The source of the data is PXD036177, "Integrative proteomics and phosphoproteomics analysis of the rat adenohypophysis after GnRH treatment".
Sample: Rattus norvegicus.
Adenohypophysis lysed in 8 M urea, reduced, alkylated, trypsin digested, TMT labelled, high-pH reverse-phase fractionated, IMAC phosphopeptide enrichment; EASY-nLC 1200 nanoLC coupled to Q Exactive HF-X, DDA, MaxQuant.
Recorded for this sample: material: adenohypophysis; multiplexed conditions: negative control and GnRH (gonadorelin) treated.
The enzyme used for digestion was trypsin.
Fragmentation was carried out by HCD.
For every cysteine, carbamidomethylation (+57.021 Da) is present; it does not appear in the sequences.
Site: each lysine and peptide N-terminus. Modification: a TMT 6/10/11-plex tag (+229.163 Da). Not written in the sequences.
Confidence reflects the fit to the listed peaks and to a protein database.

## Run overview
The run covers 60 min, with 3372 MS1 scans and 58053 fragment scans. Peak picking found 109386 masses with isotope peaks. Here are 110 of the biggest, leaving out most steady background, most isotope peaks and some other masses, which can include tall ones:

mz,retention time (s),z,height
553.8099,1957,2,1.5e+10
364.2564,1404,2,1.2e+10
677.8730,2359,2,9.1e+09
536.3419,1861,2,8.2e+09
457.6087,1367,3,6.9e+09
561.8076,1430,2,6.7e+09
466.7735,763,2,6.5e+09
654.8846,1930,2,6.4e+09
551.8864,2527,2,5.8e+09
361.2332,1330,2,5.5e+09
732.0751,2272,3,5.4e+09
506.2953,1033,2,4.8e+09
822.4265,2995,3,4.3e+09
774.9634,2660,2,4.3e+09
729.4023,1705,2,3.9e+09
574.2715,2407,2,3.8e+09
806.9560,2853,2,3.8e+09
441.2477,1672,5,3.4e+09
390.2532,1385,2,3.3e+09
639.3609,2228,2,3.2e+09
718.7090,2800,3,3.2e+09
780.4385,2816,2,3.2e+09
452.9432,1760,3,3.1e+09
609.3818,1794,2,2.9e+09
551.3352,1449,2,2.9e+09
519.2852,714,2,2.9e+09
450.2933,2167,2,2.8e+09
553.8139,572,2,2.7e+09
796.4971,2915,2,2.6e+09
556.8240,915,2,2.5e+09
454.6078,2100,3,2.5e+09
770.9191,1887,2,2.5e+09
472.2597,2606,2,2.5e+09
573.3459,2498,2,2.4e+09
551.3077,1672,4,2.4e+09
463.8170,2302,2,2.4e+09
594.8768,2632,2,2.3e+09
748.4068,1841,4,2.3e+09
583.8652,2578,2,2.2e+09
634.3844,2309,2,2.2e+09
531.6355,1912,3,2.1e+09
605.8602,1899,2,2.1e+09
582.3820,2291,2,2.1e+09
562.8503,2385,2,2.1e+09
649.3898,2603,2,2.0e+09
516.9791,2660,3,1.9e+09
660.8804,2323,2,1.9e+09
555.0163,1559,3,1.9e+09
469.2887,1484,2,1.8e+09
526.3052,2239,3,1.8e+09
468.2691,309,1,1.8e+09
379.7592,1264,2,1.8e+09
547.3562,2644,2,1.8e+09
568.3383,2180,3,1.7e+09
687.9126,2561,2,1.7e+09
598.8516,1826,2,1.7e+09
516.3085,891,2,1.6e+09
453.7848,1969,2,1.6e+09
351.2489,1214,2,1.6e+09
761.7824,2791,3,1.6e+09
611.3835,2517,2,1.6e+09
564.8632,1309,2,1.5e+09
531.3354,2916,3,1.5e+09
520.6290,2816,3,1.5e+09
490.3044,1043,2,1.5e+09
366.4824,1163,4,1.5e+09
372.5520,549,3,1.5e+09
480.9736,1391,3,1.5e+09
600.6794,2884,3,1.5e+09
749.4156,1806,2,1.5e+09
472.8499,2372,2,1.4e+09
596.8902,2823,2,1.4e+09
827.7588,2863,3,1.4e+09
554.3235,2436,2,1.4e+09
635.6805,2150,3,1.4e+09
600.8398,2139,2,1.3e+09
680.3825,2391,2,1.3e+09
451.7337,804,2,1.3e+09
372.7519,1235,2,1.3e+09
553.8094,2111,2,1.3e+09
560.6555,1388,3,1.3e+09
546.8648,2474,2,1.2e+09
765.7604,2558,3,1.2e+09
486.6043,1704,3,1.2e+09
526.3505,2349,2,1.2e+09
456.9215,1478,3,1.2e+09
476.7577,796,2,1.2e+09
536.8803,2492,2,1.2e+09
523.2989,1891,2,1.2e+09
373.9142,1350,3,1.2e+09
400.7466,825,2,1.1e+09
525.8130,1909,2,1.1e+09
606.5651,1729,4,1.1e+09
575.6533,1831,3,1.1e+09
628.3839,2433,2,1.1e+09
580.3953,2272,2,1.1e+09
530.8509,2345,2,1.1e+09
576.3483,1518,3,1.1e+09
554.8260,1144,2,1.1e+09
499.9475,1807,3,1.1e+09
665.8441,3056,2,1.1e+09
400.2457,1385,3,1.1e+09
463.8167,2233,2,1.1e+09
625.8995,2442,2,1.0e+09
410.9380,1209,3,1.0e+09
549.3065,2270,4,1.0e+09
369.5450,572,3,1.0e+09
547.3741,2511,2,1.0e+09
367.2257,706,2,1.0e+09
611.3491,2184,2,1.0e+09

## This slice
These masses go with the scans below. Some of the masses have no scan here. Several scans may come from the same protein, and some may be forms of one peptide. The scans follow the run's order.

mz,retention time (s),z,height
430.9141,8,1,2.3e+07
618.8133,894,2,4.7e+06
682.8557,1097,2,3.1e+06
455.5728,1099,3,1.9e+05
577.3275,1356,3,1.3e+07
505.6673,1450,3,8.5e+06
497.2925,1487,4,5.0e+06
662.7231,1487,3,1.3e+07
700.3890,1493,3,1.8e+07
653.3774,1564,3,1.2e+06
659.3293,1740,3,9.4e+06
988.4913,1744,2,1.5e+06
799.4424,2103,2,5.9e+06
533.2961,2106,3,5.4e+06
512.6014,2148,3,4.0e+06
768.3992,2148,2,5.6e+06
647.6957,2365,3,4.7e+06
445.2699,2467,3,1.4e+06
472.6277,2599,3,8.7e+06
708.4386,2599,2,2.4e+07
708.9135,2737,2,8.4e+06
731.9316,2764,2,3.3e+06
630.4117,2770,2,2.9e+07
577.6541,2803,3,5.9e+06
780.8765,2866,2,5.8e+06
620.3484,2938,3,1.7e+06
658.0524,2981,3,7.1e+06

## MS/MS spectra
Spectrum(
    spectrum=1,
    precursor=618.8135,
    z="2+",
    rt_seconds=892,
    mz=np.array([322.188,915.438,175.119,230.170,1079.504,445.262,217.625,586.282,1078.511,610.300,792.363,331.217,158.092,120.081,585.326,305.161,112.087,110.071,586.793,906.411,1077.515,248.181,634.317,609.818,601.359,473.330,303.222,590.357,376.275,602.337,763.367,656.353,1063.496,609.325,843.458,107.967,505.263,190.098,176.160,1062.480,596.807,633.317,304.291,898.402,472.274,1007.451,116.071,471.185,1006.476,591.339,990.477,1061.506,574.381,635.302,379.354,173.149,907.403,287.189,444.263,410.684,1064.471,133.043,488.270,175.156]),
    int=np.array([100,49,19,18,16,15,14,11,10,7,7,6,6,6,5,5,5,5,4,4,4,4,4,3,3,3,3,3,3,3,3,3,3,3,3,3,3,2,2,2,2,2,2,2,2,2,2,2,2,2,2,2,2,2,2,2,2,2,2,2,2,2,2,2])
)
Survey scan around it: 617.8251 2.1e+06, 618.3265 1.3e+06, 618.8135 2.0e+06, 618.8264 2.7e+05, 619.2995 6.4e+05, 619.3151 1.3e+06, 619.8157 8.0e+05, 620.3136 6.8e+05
Interpretation: TNPNSGDFR
Reliability: very likely
From: RING-type E3 ubiquitin transferase (Rlim, F7EY25)
Ion assignments:
imm(R-NH3): 112.087
imm(F): 120.081
y1-NH3: 158.092
y1: 175.119
tag ion: 230.170
a1: 303.222
y2-NH3: 305.161
y2: 322.188
b1: 331.217
b2: 445.262
PNSGD internal: 471.185
parent-NH3^2: 610.300
b4: 656.353
y7: 792.363
b7-NH3: 898.402
y8: 906.411
b7: 915.438

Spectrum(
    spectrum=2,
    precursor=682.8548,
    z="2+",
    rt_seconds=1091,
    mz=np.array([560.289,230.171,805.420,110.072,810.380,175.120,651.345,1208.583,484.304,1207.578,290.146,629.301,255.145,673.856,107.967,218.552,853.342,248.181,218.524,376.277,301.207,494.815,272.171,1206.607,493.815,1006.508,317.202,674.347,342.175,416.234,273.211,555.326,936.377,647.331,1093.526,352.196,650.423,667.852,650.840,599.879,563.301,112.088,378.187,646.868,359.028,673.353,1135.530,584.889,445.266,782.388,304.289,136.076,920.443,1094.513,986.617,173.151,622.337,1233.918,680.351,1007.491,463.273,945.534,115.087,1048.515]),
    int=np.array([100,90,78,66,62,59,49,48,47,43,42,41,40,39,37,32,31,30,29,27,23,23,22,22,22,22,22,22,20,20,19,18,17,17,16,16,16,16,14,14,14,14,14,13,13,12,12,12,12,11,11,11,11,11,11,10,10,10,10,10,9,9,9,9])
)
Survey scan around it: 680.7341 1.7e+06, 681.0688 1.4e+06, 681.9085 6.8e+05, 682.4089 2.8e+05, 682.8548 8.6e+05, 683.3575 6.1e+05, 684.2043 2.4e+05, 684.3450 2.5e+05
Interpretation: SQDSYPVSPR
Reliability: near certain
From: RAN binding protein 9 (Ranbp9, A0A8I5Y176)
Ion assignments:
imm(R-NH3): 112.088
imm(Y): 136.076
y1: 175.120
tag ion: 230.171
y2-NH3: 255.145
y2: 272.171
b1: 317.202
y3-NH3: 342.175
b2: 445.266
y5: 555.326
b3: 560.289
b4-H2O: 629.301
b4: 647.331
parent-H2O^2: 673.856
parent-NH3^2: 674.347
a5: 782.388
y7: 805.420
b5: 810.380
y8: 920.443
b7: 1006.508
y9: 1048.515
b8: 1093.526

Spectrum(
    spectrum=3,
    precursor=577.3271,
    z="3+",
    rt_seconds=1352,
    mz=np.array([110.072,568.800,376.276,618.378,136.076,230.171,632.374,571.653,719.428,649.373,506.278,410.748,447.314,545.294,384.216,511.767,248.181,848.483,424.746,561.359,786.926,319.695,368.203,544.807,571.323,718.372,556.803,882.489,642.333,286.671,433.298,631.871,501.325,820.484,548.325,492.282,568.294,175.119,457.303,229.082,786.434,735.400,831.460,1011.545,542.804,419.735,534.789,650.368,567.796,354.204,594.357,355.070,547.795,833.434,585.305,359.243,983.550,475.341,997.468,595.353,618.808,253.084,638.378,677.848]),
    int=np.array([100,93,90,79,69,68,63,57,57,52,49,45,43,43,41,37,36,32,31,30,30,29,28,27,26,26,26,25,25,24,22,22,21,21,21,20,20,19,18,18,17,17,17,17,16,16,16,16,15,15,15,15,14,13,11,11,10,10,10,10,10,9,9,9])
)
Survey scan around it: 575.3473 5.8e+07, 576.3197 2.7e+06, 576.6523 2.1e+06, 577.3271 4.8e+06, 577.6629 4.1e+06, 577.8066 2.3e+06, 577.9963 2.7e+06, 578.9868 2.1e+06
Interpretation: RGEYIYTGNAK
Reliability: near certain
From: Retinoblastoma-binding protein 5 (Rbbp5, A6IC52)
Ion assignments:
imm(Y): 136.076
tag ion: 230.171
b3^2: 286.671
b4^2: 368.203
y1: 376.276
b5^2: 424.746
y2: 447.314
b6^2: 506.278
b7-H2O^2: 547.795
b7^2: 556.803
y3: 561.359
parent-H2O^3: 571.323
parent-NH3^3: 571.653
y4: 618.378
b9^2: 642.333
b10^2: 677.848
b4-NH3: 718.372
y5: 719.428
b4: 735.400
a5: 820.484
b5-NH3: 831.460
b5: 848.483
y6: 882.489
a6: 983.550
b6: 1011.545

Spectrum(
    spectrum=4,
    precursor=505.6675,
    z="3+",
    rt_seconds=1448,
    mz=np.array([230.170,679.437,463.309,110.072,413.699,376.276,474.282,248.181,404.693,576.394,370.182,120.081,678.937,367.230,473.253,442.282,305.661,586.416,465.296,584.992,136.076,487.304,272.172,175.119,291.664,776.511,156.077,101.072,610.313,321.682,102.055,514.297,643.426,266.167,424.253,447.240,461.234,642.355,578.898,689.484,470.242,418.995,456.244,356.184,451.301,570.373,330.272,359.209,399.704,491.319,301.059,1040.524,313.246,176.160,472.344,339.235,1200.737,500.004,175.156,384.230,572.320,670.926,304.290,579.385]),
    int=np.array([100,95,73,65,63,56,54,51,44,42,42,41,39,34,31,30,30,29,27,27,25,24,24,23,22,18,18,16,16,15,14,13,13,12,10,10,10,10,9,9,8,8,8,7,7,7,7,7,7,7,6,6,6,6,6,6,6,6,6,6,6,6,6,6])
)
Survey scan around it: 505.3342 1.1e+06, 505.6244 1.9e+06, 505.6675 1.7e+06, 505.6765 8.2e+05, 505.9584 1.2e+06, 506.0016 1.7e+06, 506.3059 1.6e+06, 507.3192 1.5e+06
Interpretation: ENVKPIK
Reliability: very likely
From: Remodeling and spacing factor 1 (Rsf1, D3ZGQ8)
Ion assignments:
imm(E): 102.055
tag ion: 230.170
b1: 359.209
y1: 376.276
b4^2: 465.296
y4^2: 472.344
b2: 473.253
b6^2: 570.373
b3: 572.320
y6^2: 578.898
y3: 586.416

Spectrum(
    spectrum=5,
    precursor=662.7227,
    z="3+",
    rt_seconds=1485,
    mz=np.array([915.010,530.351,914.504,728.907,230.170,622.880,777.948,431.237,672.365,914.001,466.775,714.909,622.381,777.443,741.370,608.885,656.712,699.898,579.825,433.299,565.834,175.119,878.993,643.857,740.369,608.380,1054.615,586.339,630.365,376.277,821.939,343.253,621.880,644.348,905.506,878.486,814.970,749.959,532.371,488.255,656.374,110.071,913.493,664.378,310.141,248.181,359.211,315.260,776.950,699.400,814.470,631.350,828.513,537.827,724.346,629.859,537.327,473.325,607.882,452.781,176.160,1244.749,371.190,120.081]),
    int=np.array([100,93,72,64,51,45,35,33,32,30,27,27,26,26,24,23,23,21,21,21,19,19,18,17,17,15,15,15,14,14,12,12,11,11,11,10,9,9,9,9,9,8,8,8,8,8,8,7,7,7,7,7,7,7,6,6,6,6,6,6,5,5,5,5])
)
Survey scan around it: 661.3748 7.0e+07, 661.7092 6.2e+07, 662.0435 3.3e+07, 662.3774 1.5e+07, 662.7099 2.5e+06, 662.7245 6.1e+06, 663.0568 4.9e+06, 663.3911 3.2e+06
Interpretation: EESKPEQGLPGK
Reliability: near certain
From: phosphatidate phosphatase (Lpin1, A6HAS6)
Ion assignments:
tag ion: 230.170
b1: 359.211
y1: 376.277
y2: 433.299
b4^2: 466.775
b2: 488.255
y3: 530.351
b6^2: 579.825
b7^2: 643.857
parent-H2O^3: 656.712
b8^2: 672.365
b9^2: 728.907
y10^2: 749.959
b10^2: 777.443
b10^2 M+1: 777.948
y11^2: 814.470
y11^2 M+1: 814.970
y6: 828.513
y8: 1054.615

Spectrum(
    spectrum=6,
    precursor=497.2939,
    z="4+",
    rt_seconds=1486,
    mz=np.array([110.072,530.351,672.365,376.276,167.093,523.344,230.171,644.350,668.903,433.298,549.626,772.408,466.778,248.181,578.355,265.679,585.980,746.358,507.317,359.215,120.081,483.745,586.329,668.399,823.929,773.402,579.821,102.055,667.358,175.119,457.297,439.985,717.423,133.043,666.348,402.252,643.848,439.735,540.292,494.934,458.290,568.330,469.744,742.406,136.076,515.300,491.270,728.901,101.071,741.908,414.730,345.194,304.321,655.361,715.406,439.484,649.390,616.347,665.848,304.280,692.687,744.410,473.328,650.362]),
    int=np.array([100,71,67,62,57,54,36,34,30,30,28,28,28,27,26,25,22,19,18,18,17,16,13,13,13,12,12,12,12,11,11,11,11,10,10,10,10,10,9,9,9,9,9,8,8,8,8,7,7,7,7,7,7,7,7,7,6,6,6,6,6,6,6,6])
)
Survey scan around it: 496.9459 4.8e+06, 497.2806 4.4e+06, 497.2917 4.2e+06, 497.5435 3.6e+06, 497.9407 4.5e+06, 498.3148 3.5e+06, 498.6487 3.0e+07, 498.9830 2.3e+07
Same neutral mass as scan 5, in a different charge state and at about the same time. The peaks in common include scan 5's b4^2, b6^2, b7^2, b8^2, b9^2, y1, y2 and y3.
Interpretation: EESKPEQGLPGK
Reliability: near certain
From: phosphatidate phosphatase (Lpin1, A6HAS6)
Ion assignments:
imm(Q): 101.071
imm(E): 102.055
tag ion: 230.171
y3^2: 265.679
b1: 359.215
y1: 376.276
y2: 433.298
b4^2: 466.778
b5^2: 515.300
y3: 530.351
b6^2: 579.821
b7^2: 643.848
b8^2: 672.365
b9^2: 728.901

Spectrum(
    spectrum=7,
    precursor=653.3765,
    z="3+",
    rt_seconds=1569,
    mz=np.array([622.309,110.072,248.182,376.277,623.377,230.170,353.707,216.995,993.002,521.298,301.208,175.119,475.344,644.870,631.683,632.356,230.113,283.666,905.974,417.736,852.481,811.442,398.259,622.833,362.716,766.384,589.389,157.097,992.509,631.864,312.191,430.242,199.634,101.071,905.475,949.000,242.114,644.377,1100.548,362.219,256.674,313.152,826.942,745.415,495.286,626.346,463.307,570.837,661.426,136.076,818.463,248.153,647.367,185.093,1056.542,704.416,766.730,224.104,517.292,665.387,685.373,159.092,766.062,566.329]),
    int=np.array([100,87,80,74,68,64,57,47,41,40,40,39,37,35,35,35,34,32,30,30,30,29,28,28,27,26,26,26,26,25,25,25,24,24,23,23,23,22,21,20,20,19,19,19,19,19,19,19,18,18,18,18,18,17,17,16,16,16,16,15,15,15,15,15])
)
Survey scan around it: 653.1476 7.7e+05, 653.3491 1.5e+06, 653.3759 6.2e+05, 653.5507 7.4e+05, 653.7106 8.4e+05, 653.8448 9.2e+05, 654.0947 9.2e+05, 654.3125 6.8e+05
Interpretation: RVNAIEEVNN[Deamidated]NVK
Reliability: toss-up
From: Golgi associated, gamma adaptin ear containing, ARF binding protein 1 (Gga1, A0A8I6GLY6), if the peptide is right
Ion assignments:
tag ion: 230.170
y1: 376.277
y2: 475.344
b7^2: 521.298
b8^2: 570.837
y3: 589.389
parent-H2O^3: 647.367
b10^2: 685.373
y4: 704.416
y5: 818.463

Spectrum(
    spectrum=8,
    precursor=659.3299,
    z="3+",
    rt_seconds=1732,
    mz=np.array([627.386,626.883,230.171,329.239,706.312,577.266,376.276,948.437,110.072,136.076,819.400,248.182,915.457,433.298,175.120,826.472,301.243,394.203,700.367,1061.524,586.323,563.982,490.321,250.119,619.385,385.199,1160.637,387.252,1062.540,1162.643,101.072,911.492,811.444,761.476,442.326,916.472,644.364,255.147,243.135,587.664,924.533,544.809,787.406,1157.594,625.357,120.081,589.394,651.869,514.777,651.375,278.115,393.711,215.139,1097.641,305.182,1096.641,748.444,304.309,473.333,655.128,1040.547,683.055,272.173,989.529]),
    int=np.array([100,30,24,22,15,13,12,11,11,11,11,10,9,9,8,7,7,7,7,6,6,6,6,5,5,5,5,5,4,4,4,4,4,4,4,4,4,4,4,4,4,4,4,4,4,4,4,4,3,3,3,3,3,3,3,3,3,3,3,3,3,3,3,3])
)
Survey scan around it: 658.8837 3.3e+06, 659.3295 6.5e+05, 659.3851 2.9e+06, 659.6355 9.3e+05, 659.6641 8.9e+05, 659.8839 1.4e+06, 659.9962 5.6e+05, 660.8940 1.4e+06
Interpretation: VPCNSQLEIEGNSSGR
Reliability: near certain
From: SWI/SNF-related matrix-associated actin-dependent regulator of chromatin a2 (Smarca2, Q6DUH4)
Ion assignments:
imm(Q): 101.072
y1: 175.120
tag ion: 230.171
a1: 301.243
b1: 329.239
y6: 577.266
b3: 586.323
b4: 700.367
y7: 706.312
b5: 787.406
y8: 819.400
b6: 915.457
y9: 948.437
y10: 1061.524
b8: 1157.594

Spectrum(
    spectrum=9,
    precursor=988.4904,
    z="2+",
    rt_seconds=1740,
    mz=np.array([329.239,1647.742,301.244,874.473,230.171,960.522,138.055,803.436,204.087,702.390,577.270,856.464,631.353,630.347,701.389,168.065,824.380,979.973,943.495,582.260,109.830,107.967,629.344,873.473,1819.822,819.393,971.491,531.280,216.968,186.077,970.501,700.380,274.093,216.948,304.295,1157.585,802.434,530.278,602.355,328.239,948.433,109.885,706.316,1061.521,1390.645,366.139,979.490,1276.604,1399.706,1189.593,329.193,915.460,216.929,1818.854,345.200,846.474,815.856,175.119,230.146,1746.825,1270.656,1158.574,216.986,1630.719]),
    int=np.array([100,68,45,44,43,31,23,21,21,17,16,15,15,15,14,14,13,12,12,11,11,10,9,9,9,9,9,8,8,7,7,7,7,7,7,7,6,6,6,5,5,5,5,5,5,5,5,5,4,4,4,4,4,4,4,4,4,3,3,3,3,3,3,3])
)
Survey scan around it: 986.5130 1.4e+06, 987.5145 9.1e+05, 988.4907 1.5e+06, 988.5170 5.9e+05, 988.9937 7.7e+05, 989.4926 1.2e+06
The same neutral mass as scan 8, in a different charge state and at about the same time. Recurring here: scan 8's b6, b8, y1, y6, y7, y8, y9 and y10.
Interpretation: VPCNSQLEIEGNSSGR
Reliability: near certain
From: SWI/SNF-related matrix-associated actin-dependent regulator of chromatin a2 (Smarca2, Q6DUH4)
Ion assignments:
y1: 175.119
tag ion: 230.171
a1: 301.244
b1: 329.239
y6: 577.270
y7: 706.316
y15-NH3^2: 815.856
y8: 819.393
y15^2: 824.380
b6: 915.460
y9: 948.433
parent-H2O^2: 979.490
parent-NH3^2: 979.973
y10: 1061.521
b8: 1157.585
y11: 1189.593
b9: 1270.656
y12: 1276.604
y13: 1390.645
b10: 1399.706
y15-NH3: 1630.719
y15: 1647.742

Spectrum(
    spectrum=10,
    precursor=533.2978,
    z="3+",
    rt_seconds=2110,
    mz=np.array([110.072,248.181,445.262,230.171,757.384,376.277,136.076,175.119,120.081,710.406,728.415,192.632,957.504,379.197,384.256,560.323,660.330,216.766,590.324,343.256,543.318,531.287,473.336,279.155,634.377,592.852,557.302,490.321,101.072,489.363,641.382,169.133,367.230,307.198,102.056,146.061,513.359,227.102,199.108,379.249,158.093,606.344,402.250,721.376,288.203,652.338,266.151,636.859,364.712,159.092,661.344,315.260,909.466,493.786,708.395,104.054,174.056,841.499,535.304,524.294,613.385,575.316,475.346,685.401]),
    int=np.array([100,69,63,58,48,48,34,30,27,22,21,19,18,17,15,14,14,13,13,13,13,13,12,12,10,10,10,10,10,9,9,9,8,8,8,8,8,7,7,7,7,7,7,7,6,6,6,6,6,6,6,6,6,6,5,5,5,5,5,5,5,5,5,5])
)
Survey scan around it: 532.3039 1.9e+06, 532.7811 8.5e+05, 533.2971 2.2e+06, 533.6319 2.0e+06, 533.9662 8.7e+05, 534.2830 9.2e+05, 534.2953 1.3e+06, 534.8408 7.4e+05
Interpretation: SQPVSLPEELNR
Reliability: near certain
From: RNA polymerase-associated protein RTF1 homolog (Rtf1, A0A8I6AGX2)
Ion assignments:
imm(Q): 101.072
imm(E): 102.056
y1-NH3: 158.093
y1: 175.119
tag ion: 230.171
y4^2: 266.151
y6^2: 379.197
y3: 402.250
b2: 445.262
y4: 531.287
a4: 613.385
b4: 641.382
y5: 660.330
b5-H2O: 710.406
b5: 728.415
y6: 757.384
b6: 841.499
y8: 957.504

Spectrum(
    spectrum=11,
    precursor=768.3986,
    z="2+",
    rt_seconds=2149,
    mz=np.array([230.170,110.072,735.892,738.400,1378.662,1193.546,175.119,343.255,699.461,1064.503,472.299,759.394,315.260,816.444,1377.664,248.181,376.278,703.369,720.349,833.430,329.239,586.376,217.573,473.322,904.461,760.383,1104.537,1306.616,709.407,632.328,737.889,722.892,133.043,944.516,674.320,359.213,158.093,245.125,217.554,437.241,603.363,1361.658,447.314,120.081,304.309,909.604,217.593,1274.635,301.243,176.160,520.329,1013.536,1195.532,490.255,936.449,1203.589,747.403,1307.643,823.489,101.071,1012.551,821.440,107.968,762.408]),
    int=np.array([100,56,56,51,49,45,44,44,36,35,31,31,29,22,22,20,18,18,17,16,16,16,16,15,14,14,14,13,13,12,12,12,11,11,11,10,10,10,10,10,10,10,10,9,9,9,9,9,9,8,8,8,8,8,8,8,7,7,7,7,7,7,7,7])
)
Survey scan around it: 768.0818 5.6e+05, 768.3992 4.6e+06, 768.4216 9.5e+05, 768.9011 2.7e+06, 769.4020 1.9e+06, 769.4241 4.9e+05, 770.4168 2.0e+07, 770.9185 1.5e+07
Interpretation: IECALGACVASR
Reliability: near certain
From: GDP-fucose protein O-fucosyltransferase 4 (Fut11, Q68FV3)
Ion assignments:
imm(C(cam)): 133.043
y1-NH3: 158.093
y1: 175.119
tag ion: 230.170
y2-NH3: 245.125
a1: 315.260
b1: 343.255
b2: 472.299
b3: 632.328
b4: 703.369
y7: 720.349
parent-H2O^2: 759.394
b5: 816.444
y8: 833.430
y9: 904.461
b7: 944.516
y10: 1064.503
b8: 1104.537
y11: 1193.546
b9: 1203.589
b10: 1274.635
b11: 1361.658

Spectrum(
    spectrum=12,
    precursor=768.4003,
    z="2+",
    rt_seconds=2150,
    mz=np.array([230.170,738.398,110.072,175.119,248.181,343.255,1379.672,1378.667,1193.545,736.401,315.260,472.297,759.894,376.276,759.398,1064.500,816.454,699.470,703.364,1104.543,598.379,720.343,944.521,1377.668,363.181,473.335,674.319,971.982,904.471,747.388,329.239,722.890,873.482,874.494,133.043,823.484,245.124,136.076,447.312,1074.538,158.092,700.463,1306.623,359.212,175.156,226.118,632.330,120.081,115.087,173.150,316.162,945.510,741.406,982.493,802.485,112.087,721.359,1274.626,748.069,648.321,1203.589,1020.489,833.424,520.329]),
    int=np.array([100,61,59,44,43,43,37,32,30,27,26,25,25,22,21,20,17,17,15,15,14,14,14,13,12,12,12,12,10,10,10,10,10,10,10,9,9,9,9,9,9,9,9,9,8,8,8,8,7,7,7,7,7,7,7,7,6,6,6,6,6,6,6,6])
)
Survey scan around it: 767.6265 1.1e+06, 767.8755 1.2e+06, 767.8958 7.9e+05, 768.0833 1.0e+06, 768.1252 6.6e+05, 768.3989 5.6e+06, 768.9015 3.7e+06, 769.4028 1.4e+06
Same precursor as scan 11 and at about the same time. The peaks in common include scan 11's b9, b10, y1, y7, y8, y9, y10 and y11.
Interpretation: IECALGACVASR
Reliability: near certain
From: GDP-fucose protein O-fucosyltransferase 4 (Fut11, Q68FV3)
Ion assignments:
imm(R-NH3): 112.087
imm(C(cam)): 133.043
y1-NH3: 158.092
y1: 175.119
tag ion: 230.170
y2-NH3: 245.124
a1: 315.260
y3-NH3: 316.162
b1: 343.255
b2: 472.297
b3: 632.330
b4: 703.364
y7: 720.343
parent-H2O^2: 759.398
parent-NH3^2: 759.894
b5: 816.454
y8: 833.424
b6: 873.482
y9: 904.471
b7: 944.521
y10: 1064.500
b8: 1104.543
y11: 1193.545
b9: 1203.589
b10: 1274.626

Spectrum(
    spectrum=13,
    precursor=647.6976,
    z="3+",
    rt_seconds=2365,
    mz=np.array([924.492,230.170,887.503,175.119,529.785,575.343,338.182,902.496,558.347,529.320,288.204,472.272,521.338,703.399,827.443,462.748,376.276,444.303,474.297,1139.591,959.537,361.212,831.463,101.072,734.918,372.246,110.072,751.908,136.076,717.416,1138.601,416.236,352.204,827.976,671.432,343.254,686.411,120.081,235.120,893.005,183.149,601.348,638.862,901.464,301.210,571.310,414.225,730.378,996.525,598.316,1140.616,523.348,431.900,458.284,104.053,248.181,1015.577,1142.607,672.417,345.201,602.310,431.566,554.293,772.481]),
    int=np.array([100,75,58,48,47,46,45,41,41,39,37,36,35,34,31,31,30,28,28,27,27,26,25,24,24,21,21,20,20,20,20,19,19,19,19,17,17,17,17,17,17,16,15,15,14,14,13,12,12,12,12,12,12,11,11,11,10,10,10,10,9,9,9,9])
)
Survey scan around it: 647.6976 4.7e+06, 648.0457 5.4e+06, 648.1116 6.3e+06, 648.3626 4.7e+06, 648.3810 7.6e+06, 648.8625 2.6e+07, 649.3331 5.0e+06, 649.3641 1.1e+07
Interpretation: TLMQQALPPEAQQVR as its M+2 isotope
Reliability: near certain
From: Golgi associated, gamma adaptin ear containing, ARF binding protein 1 (Gga1, A0A8I6GLY6)
Ion assignments:
imm(Q): 101.072
imm(M): 104.053
y1: 175.119
tag ion: 230.170
y7^2: 414.225
b2: 444.303
y8^2: 462.748
b3: 575.343
y5: 601.348
b4: 703.399
y6: 730.378
y7: 827.443
b5: 831.463
b6: 902.496
y8: 924.492
b7: 1015.577

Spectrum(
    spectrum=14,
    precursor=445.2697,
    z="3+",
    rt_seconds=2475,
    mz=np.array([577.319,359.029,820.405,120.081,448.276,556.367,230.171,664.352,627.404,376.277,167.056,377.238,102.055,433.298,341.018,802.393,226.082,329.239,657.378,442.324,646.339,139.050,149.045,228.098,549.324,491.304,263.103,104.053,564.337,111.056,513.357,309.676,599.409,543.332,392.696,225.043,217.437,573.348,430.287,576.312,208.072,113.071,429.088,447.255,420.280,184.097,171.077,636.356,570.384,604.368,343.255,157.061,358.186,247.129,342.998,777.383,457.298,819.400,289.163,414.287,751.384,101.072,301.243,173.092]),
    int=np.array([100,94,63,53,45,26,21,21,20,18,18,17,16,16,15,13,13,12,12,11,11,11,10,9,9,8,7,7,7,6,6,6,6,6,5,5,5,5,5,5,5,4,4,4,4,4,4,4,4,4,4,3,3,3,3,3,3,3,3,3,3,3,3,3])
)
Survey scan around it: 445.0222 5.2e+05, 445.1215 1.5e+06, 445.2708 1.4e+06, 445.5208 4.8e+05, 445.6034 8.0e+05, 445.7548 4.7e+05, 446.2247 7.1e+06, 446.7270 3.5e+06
Interpretation: AIENLMGK
Reliability: very likely
From: Remodeling and spacing factor 1 (Rsf1, D3ZGQ8)
Ion assignments:
imm(E): 102.055
imm(M): 104.053
tag ion: 230.171
y1: 376.277
b2: 414.287
y2: 433.298
b3: 543.332
y3: 564.337
b4: 657.378

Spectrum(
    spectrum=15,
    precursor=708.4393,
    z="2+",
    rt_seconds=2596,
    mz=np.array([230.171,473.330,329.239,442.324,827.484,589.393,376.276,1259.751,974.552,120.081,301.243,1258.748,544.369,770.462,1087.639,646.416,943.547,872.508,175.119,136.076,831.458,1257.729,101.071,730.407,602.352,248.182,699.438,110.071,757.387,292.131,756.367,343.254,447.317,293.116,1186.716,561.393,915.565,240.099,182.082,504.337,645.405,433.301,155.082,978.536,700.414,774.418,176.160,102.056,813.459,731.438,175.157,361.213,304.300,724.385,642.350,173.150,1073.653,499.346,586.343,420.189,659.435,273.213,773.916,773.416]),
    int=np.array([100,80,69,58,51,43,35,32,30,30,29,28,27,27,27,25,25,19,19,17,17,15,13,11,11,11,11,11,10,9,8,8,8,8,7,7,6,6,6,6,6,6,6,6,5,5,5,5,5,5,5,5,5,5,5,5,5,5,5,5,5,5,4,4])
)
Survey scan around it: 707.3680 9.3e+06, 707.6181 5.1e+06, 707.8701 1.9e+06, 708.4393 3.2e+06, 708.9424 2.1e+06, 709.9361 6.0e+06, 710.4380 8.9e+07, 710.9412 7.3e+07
Interpretation: VLFGPEAPK
Reliability: near certain
From: SWI/SNF-related matrix-associated actin-dependent regulator of chromatin a2 (Smarca2, Q6DUH4)
Ion assignments:
imm(E): 102.056
imm(F): 120.081
GP internal: 155.082
tag ion: 230.171
a1: 301.243
b1: 329.239
y1: 376.276
b2: 442.324
y2: 473.330
y3: 544.369
a3: 561.393
b3: 589.393
b4: 646.416
parent-H2O^2: 699.438
y5: 770.462
y6: 827.484
b6: 872.508
b7: 943.547
y7: 974.552
y8: 1087.639

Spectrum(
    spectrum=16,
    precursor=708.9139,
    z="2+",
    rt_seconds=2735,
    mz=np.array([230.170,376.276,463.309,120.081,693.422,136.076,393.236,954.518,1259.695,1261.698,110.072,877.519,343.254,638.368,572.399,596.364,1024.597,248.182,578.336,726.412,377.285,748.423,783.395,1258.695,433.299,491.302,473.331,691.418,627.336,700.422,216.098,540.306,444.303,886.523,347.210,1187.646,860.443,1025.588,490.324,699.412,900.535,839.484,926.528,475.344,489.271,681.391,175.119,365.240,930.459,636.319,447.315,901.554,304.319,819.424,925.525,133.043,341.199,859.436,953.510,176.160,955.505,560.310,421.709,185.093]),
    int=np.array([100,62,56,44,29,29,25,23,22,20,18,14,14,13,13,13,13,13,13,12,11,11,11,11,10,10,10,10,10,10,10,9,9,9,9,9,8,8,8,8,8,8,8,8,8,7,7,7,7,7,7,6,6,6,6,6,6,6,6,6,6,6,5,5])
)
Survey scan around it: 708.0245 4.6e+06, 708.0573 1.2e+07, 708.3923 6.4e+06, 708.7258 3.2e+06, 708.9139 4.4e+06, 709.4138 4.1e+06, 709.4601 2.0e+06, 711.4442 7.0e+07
Interpretation: YFSVLDSK
Reliability: near certain
From: Protein adenylyltransferase FICD (Ficd, Q6AY47)
Ion assignments:
imm(F): 120.081
imm(Y): 136.076
tag ion: 230.170
a1: 365.240
y1: 376.276
b1: 393.236
y2: 463.309
b2: 540.306
y3: 578.336
b3: 627.336
y4: 691.418
b4: 726.412
b5: 839.484
y6: 877.519
a6: 926.528
b6: 954.518
y7: 1024.597

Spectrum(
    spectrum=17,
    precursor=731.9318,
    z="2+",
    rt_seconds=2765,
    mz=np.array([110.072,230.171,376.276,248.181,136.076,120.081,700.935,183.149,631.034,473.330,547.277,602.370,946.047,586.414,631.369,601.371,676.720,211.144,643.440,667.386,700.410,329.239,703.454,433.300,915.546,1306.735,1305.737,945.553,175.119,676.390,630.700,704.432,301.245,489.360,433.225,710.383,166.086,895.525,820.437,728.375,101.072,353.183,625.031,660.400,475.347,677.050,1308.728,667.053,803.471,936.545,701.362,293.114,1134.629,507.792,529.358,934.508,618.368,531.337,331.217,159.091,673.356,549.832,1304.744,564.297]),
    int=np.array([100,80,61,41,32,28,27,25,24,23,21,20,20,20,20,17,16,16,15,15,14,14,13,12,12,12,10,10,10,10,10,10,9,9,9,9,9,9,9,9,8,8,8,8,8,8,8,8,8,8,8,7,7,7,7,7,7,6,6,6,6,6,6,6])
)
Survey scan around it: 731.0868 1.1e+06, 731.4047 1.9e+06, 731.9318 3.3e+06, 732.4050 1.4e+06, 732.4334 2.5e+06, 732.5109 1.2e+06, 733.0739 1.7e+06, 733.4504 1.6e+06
Interpretation: VSLMCPLGK
Reliability: near certain
From: E3 SUMO-protein ligase PIAS2 (Pias2, Q6AZ28) (or a close relative)
Ion assignments:
tag ion: 230.171
a1: 301.245
b1: 329.239
y1: 376.276
y2: 433.300
b3: 529.358
y4: 643.440
b4: 660.400
y5: 803.471
b5: 820.437
y6: 934.508
y8: 1134.629

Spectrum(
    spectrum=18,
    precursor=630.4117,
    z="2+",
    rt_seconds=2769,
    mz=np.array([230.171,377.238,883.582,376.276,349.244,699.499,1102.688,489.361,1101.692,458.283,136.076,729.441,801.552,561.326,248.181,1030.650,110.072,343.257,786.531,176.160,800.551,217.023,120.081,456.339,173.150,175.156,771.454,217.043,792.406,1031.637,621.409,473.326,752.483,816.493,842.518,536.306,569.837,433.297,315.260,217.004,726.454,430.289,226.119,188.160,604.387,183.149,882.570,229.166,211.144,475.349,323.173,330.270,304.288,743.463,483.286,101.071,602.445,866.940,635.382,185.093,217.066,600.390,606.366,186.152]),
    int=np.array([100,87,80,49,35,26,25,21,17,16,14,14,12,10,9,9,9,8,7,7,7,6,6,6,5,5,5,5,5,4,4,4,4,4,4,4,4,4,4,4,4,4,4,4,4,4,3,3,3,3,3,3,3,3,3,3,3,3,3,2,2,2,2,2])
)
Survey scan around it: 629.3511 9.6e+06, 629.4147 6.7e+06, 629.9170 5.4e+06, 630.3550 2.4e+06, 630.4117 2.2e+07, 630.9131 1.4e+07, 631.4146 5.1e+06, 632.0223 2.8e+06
Interpretation: FPSPILK
Reliability: near certain
From: Retinoblastoma-binding protein 5 (Rbbp5, A6IC52)
Ion assignments:
imm(F): 120.081
PI-CO internal: 183.149
PS internal: 185.093
PI internal: 211.144
tag ion: 230.171
a1: 349.244
y1: 376.276
b1: 377.238
y2: 489.361
b3: 561.326
y3: 602.445
parent-H2O^2: 621.409
y4: 699.499
a5: 743.463
b5: 771.454
y5: 786.531
y6: 883.582

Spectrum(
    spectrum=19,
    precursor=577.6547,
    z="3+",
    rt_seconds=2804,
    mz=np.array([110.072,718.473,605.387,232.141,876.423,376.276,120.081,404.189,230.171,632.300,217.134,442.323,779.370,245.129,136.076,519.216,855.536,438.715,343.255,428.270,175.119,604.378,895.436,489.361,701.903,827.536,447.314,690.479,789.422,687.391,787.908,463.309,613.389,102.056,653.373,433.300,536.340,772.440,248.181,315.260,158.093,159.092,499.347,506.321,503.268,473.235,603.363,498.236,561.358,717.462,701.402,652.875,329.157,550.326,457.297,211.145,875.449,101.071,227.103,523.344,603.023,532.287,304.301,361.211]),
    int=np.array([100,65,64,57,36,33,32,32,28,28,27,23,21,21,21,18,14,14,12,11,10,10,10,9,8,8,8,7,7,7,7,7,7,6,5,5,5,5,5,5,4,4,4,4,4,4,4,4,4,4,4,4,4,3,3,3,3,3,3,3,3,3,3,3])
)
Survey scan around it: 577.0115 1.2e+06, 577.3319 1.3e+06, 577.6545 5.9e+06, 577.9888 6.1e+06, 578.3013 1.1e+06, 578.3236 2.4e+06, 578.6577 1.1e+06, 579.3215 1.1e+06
Interpretation: LVYIHPFIDGN[Deamidated]GR
Reliability: near certain
From: Protein adenylyltransferase FICD (Ficd, Q6AY47)
Ion assignments:
imm(H): 110.072
imm(F): 120.081
imm(Y): 136.076
y1-NH3: 158.093
y1: 175.119
PF-CO internal: 217.134
tag ion: 230.171
y2: 232.141
PF internal: 245.129
a1: 315.260
y3-H2O: 329.157
b1: 343.255
y4: 404.189
b5^2: 428.270
y8^2: 438.715
b2: 442.323
y9-H2O^2: 498.236
y5: 519.216
b7^2: 550.326
b3: 605.387
y6: 632.300
a4: 690.479
b4: 718.473
y7: 779.370
a5: 827.536
b5: 855.536
y8: 876.423

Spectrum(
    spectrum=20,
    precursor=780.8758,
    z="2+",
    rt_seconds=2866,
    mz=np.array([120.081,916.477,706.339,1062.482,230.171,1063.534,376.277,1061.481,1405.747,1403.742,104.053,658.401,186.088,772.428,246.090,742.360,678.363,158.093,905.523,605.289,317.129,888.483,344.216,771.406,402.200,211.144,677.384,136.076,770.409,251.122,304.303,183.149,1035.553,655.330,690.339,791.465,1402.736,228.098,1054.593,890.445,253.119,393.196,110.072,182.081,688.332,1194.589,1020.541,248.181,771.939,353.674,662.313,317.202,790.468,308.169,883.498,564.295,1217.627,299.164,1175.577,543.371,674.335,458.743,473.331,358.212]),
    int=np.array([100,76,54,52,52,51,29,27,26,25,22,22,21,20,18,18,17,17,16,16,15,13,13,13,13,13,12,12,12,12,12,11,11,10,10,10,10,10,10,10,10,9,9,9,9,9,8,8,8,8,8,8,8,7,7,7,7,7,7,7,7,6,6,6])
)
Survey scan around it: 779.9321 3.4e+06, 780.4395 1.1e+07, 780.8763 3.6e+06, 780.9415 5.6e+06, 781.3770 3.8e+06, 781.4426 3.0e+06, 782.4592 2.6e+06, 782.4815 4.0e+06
Interpretation: SQCTPLFMNAY
Reliability: near certain
From: Methylthioribulose-1-phosphate dehydratase (Apip, D3ZUI1)
Ion assignments:
imm(M): 104.053
imm(F): 120.081
imm(Y): 136.076
y1: 182.081
tag ion: 230.171
y2: 253.119
MNA internal: 317.129
b1: 317.202
PLF internal: 358.212
b3: 605.289
PLFMNA internal: 674.335
b4-H2O: 688.332
b4: 706.339
a6: 888.483
b6: 916.477
b8: 1194.589

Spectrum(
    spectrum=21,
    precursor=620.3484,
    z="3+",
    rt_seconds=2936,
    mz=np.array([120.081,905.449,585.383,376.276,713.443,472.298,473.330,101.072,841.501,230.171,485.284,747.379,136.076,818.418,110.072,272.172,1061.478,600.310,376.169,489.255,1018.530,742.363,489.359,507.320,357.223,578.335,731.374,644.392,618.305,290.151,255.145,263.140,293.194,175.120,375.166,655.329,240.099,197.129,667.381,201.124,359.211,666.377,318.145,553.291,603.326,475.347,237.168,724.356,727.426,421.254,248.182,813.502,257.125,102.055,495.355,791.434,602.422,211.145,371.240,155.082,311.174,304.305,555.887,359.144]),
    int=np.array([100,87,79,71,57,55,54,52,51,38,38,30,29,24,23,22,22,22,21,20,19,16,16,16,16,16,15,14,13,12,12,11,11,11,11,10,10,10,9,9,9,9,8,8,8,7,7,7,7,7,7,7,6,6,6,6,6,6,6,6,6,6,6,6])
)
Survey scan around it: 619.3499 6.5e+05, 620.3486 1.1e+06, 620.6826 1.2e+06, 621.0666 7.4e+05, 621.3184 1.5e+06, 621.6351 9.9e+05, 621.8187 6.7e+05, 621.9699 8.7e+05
Interpretation: ELLQQISAFDNVPR
Reliability: near certain
From: Cell growth-regulating nucleolar protein (Lyar, Q6AYK5)
Ion assignments:
imm(Q): 101.072
imm(E): 102.055
imm(F): 120.081
y1: 175.120
VP internal: 197.129
IS internal: 201.124
tag ion: 230.171
y2-NH3: 255.145
QQ internal: 257.125
y2: 272.172
NVP internal: 311.174
b1: 359.211
y3: 371.240
b2: 472.298
y4: 485.284
b3: 585.383
y5: 600.310
b4: 713.443
y6: 747.379
a5: 813.502
y7: 818.418
b5: 841.501
y8: 905.449
y9: 1018.530
Probable co-eluting peptide: YFDSFGDLSSASAIM[Oxidation]GNPK (4+, m/z 621.07): y1 376.276, y2 473.330, y4 644.392, b3 655.329, b4 742.363, y5 791.434, b7 1061.478

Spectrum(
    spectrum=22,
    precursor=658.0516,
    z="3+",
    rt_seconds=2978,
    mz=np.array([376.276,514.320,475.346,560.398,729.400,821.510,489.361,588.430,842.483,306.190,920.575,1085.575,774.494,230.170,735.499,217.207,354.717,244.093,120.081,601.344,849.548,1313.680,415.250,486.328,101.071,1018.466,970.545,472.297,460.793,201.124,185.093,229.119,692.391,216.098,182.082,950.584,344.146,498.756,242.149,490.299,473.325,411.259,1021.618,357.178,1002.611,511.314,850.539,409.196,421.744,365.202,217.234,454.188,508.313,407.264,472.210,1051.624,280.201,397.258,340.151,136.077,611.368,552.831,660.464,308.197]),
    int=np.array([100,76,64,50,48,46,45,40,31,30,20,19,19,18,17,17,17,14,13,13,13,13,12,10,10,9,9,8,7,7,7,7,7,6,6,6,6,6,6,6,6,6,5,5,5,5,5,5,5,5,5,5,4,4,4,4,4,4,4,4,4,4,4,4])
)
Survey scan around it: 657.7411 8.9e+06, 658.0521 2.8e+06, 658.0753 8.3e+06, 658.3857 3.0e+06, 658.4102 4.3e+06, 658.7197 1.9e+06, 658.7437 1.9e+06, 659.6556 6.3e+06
Interpretation: LEEQLQDLDVALK
Reliability: near certain
From: Remodeling and spacing factor 1 (Rsf1, D3ZGQ8)
Ion assignments:
imm(Q): 101.071
tag ion: 230.170
DLD internal: 344.146
LQD internal: 357.178
y1: 376.276
b2: 472.297
y2: 489.361
y3: 560.398
b3: 601.344
b4: 729.400
y5: 774.494
b5: 842.483
b6: 970.545
y7: 1002.611
b7: 1085.575
b9: 1313.680
Probable co-eluting peptide: GQVPPLVTTNFLVK (3+, m/z 657.74): b2 415.250, y2 475.346, b3 514.320, y3 588.430, y4 735.499, b6 821.510, b7 920.575, y6 950.584

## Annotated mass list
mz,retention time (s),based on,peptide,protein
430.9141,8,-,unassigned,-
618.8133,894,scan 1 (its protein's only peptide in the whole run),TNPNSGDFR,Rlim (rests on one peptide)
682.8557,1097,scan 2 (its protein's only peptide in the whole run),SQDSYPVSPR,Ranbp9 (rests on one peptide)
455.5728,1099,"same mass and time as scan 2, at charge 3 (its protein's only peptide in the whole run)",SQDSYPVSPR,Ranbp9 (rests on one peptide)
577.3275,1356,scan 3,RGEYIYTGNAK,Rbbp5
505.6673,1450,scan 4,ENVKPIK,Rsf1
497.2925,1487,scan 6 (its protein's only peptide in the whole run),EESKPEQGLPGK,Lpin1 (rests on one peptide)
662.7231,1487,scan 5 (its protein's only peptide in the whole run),EESKPEQGLPGK,Lpin1 (rests on one peptide)
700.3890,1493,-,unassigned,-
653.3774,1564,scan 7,RVNAIEEVNN[Deamidated]NVK (uncertain),"Gga1, if the peptide is right"
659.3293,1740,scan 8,VPCNSQLEIEGNSSGR,Smarca2
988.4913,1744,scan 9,VPCNSQLEIEGNSSGR,Smarca2
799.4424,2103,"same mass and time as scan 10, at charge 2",SQPVSLPEELNR,Rtf1
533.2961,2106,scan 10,SQPVSLPEELNR,Rtf1
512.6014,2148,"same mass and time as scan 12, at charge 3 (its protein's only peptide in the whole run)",IECALGACVASR,Fut11 (rests on one peptide)
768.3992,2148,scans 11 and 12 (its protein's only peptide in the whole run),IECALGACVASR,Fut11 (rests on one peptide)
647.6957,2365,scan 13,TLMQQALPPEAQQVR as its M+2 isotope,Gga1
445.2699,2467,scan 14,AIENLMGK,Rsf1
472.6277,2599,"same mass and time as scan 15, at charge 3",VLFGPEAPK,Smarca2
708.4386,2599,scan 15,VLFGPEAPK,Smarca2
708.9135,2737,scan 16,YFSVLDSK,Ficd
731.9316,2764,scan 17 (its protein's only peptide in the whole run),VSLMCPLGK,Pias2 (or a close relative) (rests on one peptide)
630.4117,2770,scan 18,FPSPILK,Rbbp5
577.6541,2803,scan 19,LVYIHPFIDGN[Deamidated]GR,Ficd
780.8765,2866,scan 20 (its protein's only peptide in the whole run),SQCTPLFMNAY,Apip (rests on one peptide)
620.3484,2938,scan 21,ELLQQISAFDNVPR,Lyar
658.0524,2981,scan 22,LEEQLQDLDVALK,Rsf1

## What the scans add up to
- Scans 3 and 18: 2 peptides of Retinoblastoma-binding protein 5 (Rbbp5, A6IC52). These scans cover residues 106-112 and 162-172 of its 538 residues.
- Scans 4, 14 and 22: 3 peptides of Remodeling and spacing factor 1 (Rsf1, D3ZGQ8). These scans cover residues 321-327, 951-963 and 1386-1393 of its 1448 residues.
- Scans 8, 9 and 15: 2 peptides of SWI/SNF-related matrix-associated actin-dependent regulator of chromatin a2 (Smarca2, Q6DUH4). These scans cover residues 612-620 and 1413-1428 of its 1597 residues.
- Scans 16 and 19: 2 peptides of Protein adenylyltransferase FICD (Ficd, Q6AY47). These scans cover residues 194-201 and 359-371 of its 458 residues.